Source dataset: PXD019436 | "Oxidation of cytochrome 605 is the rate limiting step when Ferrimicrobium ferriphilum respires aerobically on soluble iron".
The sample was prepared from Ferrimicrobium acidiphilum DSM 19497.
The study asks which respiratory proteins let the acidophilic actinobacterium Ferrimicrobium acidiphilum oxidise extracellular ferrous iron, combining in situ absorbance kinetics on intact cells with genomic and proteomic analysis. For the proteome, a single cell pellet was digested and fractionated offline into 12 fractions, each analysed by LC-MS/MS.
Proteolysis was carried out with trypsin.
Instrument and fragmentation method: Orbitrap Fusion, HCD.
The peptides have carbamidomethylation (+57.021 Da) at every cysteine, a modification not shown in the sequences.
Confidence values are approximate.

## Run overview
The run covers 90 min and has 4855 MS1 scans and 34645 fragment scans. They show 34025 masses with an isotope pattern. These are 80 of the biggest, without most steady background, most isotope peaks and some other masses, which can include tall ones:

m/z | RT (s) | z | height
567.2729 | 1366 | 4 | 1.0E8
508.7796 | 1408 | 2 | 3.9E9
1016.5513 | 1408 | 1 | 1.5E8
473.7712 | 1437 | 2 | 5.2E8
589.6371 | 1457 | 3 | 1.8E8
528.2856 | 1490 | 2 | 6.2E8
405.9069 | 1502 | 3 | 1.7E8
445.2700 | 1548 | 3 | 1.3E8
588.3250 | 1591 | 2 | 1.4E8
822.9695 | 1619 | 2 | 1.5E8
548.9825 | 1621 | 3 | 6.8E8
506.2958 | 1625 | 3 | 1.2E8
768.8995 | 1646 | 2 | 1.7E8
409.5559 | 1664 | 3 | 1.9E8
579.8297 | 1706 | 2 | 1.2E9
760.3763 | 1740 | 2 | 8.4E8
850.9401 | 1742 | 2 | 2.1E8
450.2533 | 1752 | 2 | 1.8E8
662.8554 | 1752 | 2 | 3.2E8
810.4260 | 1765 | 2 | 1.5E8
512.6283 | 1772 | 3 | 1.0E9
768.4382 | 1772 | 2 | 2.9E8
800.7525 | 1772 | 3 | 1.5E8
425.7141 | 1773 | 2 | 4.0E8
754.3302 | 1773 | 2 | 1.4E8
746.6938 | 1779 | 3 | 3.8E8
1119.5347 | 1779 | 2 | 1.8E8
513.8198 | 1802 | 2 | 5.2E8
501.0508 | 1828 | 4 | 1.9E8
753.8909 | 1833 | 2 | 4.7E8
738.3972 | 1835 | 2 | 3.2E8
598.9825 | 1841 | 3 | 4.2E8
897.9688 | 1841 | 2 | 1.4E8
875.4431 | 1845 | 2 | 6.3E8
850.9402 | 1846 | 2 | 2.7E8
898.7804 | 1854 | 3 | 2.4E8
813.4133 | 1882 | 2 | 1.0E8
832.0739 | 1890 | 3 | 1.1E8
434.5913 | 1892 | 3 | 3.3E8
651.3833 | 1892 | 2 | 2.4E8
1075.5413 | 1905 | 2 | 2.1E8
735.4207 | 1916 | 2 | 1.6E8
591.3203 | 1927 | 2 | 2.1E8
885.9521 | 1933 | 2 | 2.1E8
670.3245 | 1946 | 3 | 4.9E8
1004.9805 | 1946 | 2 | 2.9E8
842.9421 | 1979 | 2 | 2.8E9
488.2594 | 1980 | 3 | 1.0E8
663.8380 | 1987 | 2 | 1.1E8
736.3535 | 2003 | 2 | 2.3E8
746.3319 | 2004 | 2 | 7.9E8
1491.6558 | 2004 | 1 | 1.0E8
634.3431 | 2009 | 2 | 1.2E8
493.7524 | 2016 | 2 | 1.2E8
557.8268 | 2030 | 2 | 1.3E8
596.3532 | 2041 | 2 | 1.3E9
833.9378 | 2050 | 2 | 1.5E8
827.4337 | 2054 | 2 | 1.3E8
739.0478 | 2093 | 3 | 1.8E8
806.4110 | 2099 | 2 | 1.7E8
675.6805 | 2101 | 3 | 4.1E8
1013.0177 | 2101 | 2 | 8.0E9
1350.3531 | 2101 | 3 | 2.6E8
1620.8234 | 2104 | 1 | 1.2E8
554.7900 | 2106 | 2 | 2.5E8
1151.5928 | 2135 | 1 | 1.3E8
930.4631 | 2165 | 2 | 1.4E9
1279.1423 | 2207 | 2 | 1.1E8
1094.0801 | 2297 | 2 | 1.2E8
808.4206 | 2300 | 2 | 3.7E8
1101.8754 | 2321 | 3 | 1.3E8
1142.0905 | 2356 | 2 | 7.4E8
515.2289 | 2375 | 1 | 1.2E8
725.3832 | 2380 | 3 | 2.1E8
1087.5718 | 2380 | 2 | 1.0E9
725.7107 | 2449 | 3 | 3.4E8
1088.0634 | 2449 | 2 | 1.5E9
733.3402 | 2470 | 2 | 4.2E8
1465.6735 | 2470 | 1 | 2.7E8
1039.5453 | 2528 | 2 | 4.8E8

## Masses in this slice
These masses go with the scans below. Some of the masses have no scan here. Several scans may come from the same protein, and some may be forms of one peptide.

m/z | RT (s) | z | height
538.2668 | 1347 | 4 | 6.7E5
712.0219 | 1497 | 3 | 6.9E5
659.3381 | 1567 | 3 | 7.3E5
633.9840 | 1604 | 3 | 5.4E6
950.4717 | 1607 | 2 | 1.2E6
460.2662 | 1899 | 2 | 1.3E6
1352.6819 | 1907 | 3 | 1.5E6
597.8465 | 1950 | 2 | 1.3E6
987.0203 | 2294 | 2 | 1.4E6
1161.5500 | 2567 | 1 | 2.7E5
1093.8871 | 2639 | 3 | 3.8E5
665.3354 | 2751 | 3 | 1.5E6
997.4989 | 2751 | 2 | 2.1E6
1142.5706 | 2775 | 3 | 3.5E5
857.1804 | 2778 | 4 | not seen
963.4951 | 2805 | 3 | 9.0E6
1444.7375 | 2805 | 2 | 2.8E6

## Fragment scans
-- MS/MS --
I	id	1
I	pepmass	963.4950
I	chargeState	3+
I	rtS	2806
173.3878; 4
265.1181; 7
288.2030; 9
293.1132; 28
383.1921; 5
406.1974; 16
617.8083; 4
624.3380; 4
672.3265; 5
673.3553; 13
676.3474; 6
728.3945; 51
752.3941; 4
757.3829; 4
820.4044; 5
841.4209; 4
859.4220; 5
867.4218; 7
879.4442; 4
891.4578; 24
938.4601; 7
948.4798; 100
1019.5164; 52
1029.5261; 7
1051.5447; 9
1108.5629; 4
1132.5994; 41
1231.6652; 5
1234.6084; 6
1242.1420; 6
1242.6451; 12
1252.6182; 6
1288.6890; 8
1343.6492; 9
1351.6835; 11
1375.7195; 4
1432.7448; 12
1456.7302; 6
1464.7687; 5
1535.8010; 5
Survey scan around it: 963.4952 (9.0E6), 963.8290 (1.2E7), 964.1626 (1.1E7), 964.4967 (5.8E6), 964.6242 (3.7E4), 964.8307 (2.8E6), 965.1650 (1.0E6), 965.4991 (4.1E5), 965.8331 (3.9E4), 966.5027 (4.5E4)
First choice: EYIPAVDAGIQDALGSGVLAGYPVEDLR [high]
Fragment assignments: y2 = 288.2030, y6 = 728.3945, y7 = 891.4578, y8 = 948.4798, y9 = 1019.5164, y10 = 1132.5994, y11 = 1231.6652, y12 = 1288.6890, y13 = 1375.7195, y14 = 1432.7448, y22++ = 1108.5629, y25++ = 1242.1420, b2 = 293.1132, b3 = 406.1974, b6 = 673.3553, b8 = 859.4220, b10 = 1029.5261, b13 = 1343.6492, b14 = 1456.7302, a2 = 265.1181, internal PAVD = 383.1921, y25++ isotope = 1242.6451

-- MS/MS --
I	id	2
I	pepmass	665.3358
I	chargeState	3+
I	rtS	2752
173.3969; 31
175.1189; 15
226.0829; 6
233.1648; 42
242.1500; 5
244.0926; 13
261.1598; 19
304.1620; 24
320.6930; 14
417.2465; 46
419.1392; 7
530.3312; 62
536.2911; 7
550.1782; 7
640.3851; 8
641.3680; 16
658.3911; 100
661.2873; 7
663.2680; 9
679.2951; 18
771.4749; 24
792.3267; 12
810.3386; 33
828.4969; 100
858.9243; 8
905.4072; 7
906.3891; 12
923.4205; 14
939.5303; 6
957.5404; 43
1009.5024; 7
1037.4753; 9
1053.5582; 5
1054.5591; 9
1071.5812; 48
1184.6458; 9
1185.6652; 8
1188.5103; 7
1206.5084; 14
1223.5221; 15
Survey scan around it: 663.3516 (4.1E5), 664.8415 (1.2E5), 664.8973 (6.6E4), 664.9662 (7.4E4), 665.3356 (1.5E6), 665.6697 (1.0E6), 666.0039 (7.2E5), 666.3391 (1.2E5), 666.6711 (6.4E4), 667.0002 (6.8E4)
First choice: FLSDSEMLNEGLQLIER [high]
Fragment assignments: y1 = 175.1189, y2 = 304.1620, y3 = 417.2465, y4 = 530.3312, y5 = 658.3911, y6 = 771.4749, y7 = 828.4969, y8 = 957.5404, y9 = 1071.5812, y9++ = 536.2911, b2 = 261.1598, b6 = 679.2951, b7 = 810.3386, b8 = 923.4205, b11 = 1223.5221, y5-H2O = 640.3851, y5-NH3 = 641.3680, y5-H2O++ = 320.6930, y8-H2O = 939.5303, y9-NH3 = 1054.5591, b6-H2O = 661.2873, b7-H2O = 792.3267, b8-H2O = 905.4072, b11-NH3 = 1206.5084, a2 = 233.1648, internal NE-H2O = 226.0829, internal LQ = 242.1500, internal NE = 244.0926, internal SDSE = 419.1392

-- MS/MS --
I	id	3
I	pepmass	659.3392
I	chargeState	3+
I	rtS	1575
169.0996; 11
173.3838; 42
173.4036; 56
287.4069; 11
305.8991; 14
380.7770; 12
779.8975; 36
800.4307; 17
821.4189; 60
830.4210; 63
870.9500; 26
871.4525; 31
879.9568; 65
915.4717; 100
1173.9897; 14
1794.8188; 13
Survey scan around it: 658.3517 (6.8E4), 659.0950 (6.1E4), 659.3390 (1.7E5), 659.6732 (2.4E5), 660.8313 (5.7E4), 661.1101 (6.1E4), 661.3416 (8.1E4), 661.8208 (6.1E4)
First choice: ILLMHANHREDIDTVAAG [low]
Fragment assignments: b13++ = 779.8975, b14++ = 830.4210, b15++ = 879.9568, b16++ = 915.4717, b14-H2O++ = 821.4189, b15-H2O++ = 870.9500, b15-NH3++ = 871.4525

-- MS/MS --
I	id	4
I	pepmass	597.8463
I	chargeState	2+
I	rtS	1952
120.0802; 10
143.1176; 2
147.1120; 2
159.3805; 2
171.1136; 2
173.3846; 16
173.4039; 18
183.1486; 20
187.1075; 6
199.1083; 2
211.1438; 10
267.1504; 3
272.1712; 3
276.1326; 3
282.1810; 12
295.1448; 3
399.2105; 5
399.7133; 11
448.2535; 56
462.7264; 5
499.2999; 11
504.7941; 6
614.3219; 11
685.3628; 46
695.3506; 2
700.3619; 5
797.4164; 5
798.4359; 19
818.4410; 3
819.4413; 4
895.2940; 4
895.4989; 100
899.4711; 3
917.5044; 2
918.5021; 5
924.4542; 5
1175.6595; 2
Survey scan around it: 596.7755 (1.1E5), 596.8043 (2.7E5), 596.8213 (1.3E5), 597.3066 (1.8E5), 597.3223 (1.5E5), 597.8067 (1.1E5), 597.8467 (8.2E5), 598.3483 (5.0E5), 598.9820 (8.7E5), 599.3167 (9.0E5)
First choice: VSIPIADLNPR [high]
Fragment assignments: y2 = 272.1712, y4 = 499.2999, y5 = 614.3219, y6 = 685.3628, y8 = 895.4989, y8++ = 448.2535, y9++ = 504.7941, b2 = 187.1075, b3-H2O = 282.1810, internal IP-CO = 183.1486, internal IP = 211.1438

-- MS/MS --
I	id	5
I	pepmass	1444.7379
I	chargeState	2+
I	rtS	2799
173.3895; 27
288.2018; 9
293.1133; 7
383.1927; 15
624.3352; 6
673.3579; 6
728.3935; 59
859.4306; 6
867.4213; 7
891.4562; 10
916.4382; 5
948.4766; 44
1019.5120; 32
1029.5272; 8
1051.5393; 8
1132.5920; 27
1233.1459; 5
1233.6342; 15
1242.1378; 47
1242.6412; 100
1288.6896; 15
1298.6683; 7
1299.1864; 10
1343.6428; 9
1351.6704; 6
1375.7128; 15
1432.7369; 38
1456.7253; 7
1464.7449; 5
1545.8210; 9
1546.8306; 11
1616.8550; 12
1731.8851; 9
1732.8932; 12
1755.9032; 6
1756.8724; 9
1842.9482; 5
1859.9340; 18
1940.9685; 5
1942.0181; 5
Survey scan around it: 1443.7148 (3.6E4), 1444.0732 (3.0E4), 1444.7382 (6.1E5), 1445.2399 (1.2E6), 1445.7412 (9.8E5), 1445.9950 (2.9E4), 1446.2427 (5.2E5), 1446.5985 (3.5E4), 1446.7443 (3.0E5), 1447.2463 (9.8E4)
The same neutral mass as scan 1, in a different charge state and at about the same time. The peaks in common include that scan's y7, y8, y9, y10, y12, y13, y14 and y25++.
First choice: EYIPAVDAGIQDALGSGVLAGYPVEDLR [high]
Fragment assignments: y2 = 288.2018, y6 = 728.3935, y7 = 891.4562, y8 = 948.4766, y9 = 1019.5120, y10 = 1132.5920, y12 = 1288.6896, y13 = 1375.7128, y14 = 1432.7369, y15 = 1545.8210, y16 = 1616.8550, y17 = 1731.8851, y18 = 1859.9340, y25++ = 1242.1378, y26++ = 1298.6683, b2 = 293.1133, b6 = 673.3579, b9 = 916.4382, b10 = 1029.5272, b13 = 1343.6428, b14 = 1456.7253, b18 = 1756.8724, b20 = 1940.9685, y25-H2O++ = 1233.1459, y25-NH3++ = 1233.6342, internal PAVD = 383.1927, y25++ isotope = 1242.6412, y15 isotope = 1546.8306, y17 isotope = 1732.8932

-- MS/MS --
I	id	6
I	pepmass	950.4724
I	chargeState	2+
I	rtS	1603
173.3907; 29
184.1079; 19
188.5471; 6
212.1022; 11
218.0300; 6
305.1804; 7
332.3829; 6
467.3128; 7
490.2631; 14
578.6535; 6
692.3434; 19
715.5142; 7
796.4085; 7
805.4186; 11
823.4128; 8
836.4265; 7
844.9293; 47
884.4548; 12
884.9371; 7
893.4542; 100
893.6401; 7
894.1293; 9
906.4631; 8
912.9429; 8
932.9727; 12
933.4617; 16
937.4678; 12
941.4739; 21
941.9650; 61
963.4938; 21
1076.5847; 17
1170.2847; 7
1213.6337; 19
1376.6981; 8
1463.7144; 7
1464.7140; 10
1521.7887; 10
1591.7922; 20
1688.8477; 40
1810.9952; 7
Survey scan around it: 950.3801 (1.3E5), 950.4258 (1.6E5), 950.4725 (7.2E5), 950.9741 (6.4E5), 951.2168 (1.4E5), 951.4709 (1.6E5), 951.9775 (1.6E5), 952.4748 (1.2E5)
First choice: NPPAGSYHLGTIAMANTGK [high]
Fragment assignments: y3 = 305.1804, y5 = 490.2631, y7 = 692.3434, y8 = 805.4186, y9 = 906.4631, y10 = 963.4938, y11 = 1076.5847, y12 = 1213.6337, y13 = 1376.6981, y14 = 1463.7144, y16 = 1591.7922, y16++ = 796.4085, y17 = 1688.8477, y17++ = 844.9293, y18++ = 893.4542, b2 = 212.1022, b9 = 937.4678, y17-NH3++ = 836.4265, y18-H2O++ = 884.4548, y18-NH3++ = 884.9371, b15-NH3 = 1464.7140, a2 = 184.1079, p-H2O++ = 941.4739, p-NH3++ = 941.9650

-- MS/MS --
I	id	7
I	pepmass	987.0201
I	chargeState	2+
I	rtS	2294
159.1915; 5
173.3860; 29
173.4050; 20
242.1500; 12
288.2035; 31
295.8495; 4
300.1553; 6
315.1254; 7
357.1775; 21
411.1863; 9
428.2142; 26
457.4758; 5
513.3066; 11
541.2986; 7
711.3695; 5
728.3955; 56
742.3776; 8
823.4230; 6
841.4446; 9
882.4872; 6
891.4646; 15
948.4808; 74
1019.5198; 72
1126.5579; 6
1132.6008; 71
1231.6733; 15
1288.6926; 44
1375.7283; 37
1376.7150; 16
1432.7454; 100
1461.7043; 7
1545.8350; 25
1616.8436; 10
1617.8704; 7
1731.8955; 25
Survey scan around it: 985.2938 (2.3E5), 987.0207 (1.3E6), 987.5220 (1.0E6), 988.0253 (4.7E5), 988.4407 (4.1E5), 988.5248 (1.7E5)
Relative to scan 5, this peptide measures about 915.44 Da lighter. The peaks in common include scan 5's y8, y9, y10, y12, y13, y14, y15 and y17. Shifted by that mass: that scan's b13 to 428.2142 (b4 here), b14 to 541.2986 (b5 here), b18 to 841.4446 (b9 here).
First choice: IQDALGSGVLAGYPVEDLR [high]
Fragment assignments: y2 = 288.2035, y6 = 728.3955, y7 = 891.4646, y8 = 948.4808, y9 = 1019.5198, y10 = 1132.6008, y11 = 1231.6733, y12 = 1288.6926, y13 = 1375.7283, y14 = 1432.7454, y15 = 1545.8350, y17 = 1731.8955, b2 = 242.1500, b3 = 357.1775, b4 = 428.2142, b5 = 541.2986, b8 = 742.3776, b9 = 841.4446, y6-NH3 = 711.3695, b4-NH3 = 411.1863, a5 = 513.3066, internal DAL = 300.1553

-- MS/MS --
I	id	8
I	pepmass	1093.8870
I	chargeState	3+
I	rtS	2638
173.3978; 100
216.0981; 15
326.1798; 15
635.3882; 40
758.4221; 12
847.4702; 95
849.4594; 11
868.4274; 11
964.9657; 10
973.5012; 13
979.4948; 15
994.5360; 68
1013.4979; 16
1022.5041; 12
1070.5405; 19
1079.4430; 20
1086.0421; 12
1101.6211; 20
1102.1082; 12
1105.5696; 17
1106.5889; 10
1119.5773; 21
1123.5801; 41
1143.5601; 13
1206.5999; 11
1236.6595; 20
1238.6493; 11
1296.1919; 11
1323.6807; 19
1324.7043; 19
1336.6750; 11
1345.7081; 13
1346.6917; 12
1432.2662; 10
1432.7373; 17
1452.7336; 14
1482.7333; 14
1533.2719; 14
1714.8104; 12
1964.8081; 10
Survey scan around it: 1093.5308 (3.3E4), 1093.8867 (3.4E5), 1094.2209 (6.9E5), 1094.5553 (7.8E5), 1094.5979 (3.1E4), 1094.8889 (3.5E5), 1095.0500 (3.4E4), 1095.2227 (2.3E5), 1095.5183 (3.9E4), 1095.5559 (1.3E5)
First choice: NTTTGDTLCDPSKPIILESLEFPDPVIHVA [fairly high]
Fragment assignments: y3 = 326.1798, y6 = 635.3882, y8 = 847.4702, y9 = 994.5360, y10 = 1123.5801, y11 = 1236.6595, y12 = 1323.6807, y13 = 1452.7336, y22++ = 1238.6493, y24++ = 1345.7081, b2 = 216.0981, b10 = 1079.4430, b16 = 1714.8104, b19++ = 1022.5041, b21++ = 1143.5601, y10-H2O = 1105.5696, b19-H2O++ = 1013.4979, b20-NH3++ = 1070.5405

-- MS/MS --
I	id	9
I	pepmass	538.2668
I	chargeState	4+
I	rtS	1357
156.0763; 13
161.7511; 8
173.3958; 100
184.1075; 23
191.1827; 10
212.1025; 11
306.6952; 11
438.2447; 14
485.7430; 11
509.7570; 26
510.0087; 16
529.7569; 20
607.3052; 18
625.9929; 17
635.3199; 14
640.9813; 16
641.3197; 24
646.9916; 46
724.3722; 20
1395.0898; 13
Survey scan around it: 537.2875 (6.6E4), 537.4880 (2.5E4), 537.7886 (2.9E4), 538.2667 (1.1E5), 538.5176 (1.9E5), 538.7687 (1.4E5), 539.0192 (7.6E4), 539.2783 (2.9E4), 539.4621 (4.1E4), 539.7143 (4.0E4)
First choice: NPPAGSYHLGTIAM(ox)ANTGKPH [medium]
Fragment assignments: y1 = 156.0763, y4 = 438.2447, y7 = 724.3722, y12++ = 607.3052, y19+++ = 646.9916, y20++++ = 509.7570, b2 = 212.1025, y6-H2O = 635.3199, a2 = 184.1075, y20++++ isotope = 510.0087

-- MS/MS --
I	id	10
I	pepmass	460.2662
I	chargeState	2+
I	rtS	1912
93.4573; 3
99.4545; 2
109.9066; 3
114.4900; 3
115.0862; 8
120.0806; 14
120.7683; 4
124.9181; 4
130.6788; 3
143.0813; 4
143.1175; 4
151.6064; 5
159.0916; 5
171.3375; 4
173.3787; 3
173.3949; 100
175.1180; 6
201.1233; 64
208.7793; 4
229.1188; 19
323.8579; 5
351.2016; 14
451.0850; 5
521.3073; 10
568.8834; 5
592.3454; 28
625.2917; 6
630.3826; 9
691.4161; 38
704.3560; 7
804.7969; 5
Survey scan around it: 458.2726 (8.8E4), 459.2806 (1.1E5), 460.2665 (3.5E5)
First choice: DIVAAVGFK [high]
Fragment assignments: y3 = 351.2016, y5 = 521.3073, y6 = 592.3454, y7 = 691.4161, b2 = 229.1188, a2 = 201.1233, internal AA-CO = 115.0862, internal AA = 143.0813, F immonium = 120.0806

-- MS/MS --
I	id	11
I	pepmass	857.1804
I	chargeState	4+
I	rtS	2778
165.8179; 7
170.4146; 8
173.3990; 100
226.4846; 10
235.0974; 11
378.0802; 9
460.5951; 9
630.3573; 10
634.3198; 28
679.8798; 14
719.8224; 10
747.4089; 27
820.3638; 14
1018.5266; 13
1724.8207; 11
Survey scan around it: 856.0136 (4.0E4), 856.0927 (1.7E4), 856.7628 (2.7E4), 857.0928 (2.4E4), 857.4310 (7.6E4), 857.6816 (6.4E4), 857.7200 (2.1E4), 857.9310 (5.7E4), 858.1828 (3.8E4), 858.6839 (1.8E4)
First choice: AAHPVLLEPIM(ox)AVEVVTPDDYMGDVIGDLSSR [low]
Fragment assignments: y6 = 634.3198, y7 = 747.4089, y10 = 1018.5266, y15++ = 820.3638, b12++ = 630.3573, b13++ = 679.8798

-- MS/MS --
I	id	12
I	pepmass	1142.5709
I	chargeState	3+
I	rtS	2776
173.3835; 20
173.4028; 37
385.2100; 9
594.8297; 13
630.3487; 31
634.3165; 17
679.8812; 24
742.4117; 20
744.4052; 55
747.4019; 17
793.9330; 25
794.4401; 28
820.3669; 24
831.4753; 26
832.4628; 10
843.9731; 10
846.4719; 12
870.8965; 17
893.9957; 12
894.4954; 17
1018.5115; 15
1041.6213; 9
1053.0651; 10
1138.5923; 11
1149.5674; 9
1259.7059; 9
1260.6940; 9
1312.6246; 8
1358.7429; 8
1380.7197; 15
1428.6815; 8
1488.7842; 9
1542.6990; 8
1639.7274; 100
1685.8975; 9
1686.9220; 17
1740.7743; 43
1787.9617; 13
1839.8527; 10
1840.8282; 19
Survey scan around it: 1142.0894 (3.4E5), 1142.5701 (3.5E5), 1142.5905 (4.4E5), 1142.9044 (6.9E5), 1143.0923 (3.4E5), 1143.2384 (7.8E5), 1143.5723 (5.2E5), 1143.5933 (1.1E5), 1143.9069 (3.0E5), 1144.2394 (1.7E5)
First choice: AAHPVLLEPIM(ox)AVEVVTPDDYMGDVIGDLSSR [high]
Fragment assignments: y6 = 634.3165, y7 = 747.4019, y8 = 846.4719, y10 = 1018.5115, y11 = 1149.5674, y12 = 1312.6246, y14 = 1542.6990, y15 = 1639.7274, y15++ = 820.3669, y16 = 1740.7743, y16++ = 870.8965, y17 = 1839.8527, b8 = 831.4753, b10 = 1041.6213, b11++ = 594.8297, b12 = 1259.7059, b12++ = 630.3487, b13 = 1358.7429, b13++ = 679.8812, b14++ = 744.4052, b15++ = 793.9330, b17++ = 893.9957, internal GDVI = 385.2100, b15++ isotope = 794.4401, b17++ isotope = 894.4954

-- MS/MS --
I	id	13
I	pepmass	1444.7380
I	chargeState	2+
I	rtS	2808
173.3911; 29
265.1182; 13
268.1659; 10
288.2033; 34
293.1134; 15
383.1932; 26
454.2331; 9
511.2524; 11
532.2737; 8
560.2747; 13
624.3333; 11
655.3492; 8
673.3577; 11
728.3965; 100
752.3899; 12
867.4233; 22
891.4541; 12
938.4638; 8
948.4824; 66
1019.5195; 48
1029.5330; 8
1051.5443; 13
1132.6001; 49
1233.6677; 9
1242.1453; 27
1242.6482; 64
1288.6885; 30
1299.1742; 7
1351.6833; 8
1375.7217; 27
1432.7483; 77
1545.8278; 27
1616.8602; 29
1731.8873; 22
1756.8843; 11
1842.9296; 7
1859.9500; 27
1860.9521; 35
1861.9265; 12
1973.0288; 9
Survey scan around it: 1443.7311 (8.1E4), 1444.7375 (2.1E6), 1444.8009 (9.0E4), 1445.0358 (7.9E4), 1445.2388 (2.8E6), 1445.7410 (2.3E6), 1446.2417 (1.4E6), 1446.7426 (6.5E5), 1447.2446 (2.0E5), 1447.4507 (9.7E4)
Same precursor as scan 5 and at about the same time. The peaks in common include scan 5's y12, y13, y14, y15, y16, y17, y18 and y25++.
First choice: EYIPAVDAGIQDALGSGVLAGYPVEDLR [high]
Fragment assignments: y2 = 288.2033, y4 = 532.2737, y6 = 728.3965, y7 = 891.4541, y8 = 948.4824, y9 = 1019.5195, y10 = 1132.6001, y12 = 1288.6885, y13 = 1375.7217, y14 = 1432.7483, y15 = 1545.8278, y16 = 1616.8602, y17 = 1731.8873, y18 = 1859.9500, y19 = 1973.0288, y25++ = 1242.1453, b2 = 293.1134, b6 = 673.3577, b10 = 1029.5330, b18 = 1756.8843, y18-NH3 = 1842.9296, b6-H2O = 655.3492, a2 = 265.1182, internal PAV = 268.1659, internal PAVD = 383.1932, internal PAVDA = 454.2331, internal PAVDAG = 511.2524, y25++ isotope = 1242.6482, y18 isotope = 1860.9521

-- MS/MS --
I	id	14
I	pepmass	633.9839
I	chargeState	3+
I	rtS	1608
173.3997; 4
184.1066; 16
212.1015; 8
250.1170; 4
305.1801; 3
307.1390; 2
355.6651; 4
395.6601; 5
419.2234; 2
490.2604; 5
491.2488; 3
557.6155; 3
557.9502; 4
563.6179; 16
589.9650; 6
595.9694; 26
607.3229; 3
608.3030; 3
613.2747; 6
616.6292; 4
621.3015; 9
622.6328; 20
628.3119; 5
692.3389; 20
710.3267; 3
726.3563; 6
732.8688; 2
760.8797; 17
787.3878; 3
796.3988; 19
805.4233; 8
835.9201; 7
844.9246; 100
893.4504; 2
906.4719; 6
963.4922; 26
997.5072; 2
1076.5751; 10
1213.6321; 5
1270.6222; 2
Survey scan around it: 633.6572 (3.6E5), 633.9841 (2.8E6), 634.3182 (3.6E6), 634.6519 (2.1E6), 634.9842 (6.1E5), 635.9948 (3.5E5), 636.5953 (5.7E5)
Same neutral mass as scan 6, at another charge and at about the same time. Shared peaks include scan 6's y8, y9, y10, y11, y12, y16++, y17++ and y18++.
First choice: NPPAGSYHLGTIAMANTGK [high]
Fragment assignments: y3 = 305.1801, y4 = 419.2234, y5 = 490.2604, y6 = 621.3015, y7 = 692.3389, y8 = 805.4233, y9 = 906.4719, y10 = 963.4922, y11 = 1076.5751, y12 = 1213.6321, y12++ = 607.3229, y15++ = 760.8797, y16++ = 796.3988, y17++ = 844.9246, y17+++ = 563.6179, y18++ = 893.4504, y18+++ = 595.9694, b2 = 212.1015, y16-H2O++ = 787.3878, y17-H2O++ = 835.9201, a2 = 184.1066, p-NH3+++ = 628.3119, internal PAGSYH = 613.2747

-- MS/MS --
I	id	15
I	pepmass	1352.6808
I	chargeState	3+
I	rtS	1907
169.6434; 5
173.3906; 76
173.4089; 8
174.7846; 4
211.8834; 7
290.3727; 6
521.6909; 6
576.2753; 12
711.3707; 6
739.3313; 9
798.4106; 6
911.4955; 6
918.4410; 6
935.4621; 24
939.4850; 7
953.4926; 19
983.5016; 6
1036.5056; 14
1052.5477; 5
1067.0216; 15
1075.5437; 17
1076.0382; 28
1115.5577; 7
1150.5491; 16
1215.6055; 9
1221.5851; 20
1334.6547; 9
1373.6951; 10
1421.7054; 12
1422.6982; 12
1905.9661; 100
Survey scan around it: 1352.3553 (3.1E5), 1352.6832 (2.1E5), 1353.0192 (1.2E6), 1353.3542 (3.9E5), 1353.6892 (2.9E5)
First choice: none found

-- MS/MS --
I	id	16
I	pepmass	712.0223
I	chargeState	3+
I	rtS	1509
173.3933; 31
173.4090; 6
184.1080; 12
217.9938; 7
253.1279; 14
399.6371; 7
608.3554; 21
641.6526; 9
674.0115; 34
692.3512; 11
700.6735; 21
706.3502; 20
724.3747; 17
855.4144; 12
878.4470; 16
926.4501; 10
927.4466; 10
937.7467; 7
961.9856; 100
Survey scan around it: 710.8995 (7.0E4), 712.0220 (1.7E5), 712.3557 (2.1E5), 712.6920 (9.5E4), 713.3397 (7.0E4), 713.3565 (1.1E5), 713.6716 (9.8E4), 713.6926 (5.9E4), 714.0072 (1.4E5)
Compared with scan 6, the neutral mass is about 234.11 Da heavier. Moved by the same mass, divided by the ion's charge: scan 6's y5 to 724.3747 (y7 here), y7 to 926.4501 (y9 here), y17++ to 961.9856 (y19++ here).
First choice: NPPAGSYHLGTIAMANTGKPH [fairly high]
Fragment assignments: y2 = 253.1279, y7 = 724.3747, y8 = 855.4144, y9 = 926.4501, y19++ = 961.9856, y19+++ = 641.6526, y20+++ = 674.0115, a2 = 184.1080, p-NH3+++ = 706.3502, y9 isotope = 927.4466

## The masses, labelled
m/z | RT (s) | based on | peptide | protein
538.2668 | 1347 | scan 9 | NPPAGSYHLGTIAM(ox)ANTGKPH (uncertain) | cypB, if the peptide is right
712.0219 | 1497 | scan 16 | NPPAGSYHLGTIAMANTGKPH | cypB
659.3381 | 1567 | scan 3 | ILLMHANHREDIDTVAAG (uncertain) | fusA2, if the peptide is right
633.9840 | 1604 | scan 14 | NPPAGSYHLGTIAMANTGK | cypB
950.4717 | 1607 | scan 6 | NPPAGSYHLGTIAMANTGK | cypB
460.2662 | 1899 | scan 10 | DIVAAVGFK | fusA2
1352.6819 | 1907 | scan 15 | not assigned | -
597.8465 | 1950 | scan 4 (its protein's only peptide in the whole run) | VSIPIADLNPR | gltC1 (rests on one peptide)
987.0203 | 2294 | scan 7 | IQDALGSGVLAGYPVEDLR | fusA2
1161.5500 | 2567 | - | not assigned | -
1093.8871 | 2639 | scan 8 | NTTTGDTLCDPSKPIILESLEFPDPVIHVA | fusA2
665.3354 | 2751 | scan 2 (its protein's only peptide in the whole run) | FLSDSEMLNEGLQLIER | Spermatogenesis-associated protein 20-like TRX domain-containing protein (A0A0D8FU97) (rests on one peptide)
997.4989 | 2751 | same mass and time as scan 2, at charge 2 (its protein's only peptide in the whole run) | FLSDSEMLNEGLQLIER | Spermatogenesis-associated protein 20-like TRX domain-containing protein (A0A0D8FU97) (rests on one peptide)
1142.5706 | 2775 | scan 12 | AAHPVLLEPIM(ox)AVEVVTPDDYMGDVIGDLSSR | fusA2
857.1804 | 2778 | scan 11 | AAHPVLLEPIM(ox)AVEVVTPDDYMGDVIGDLSSR (uncertain) | fusA2, if the peptide is right
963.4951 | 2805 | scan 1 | EYIPAVDAGIQDALGSGVLAGYPVEDLR | fusA2
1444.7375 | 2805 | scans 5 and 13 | EYIPAVDAGIQDALGSGVLAGYPVEDLR | fusA2

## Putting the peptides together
- Scans 1, 5, 7, 8, 10, 12 and 13: 5 peptides of Elongation factor G (fusA2, A0A0D8FXL9). These scans cover residues 374-412, 538-565 and 597-628 of its 695 residues. Scans 3 and 11 may belong here too.
- Scans 6, 14 and 16: 2 peptides of Peptidyl-prolyl cis-trans isomerase (cypB, A0A0D8FTG1). These scans cover residues 178-198 of its 264 residues. Scan 9 may belong here too.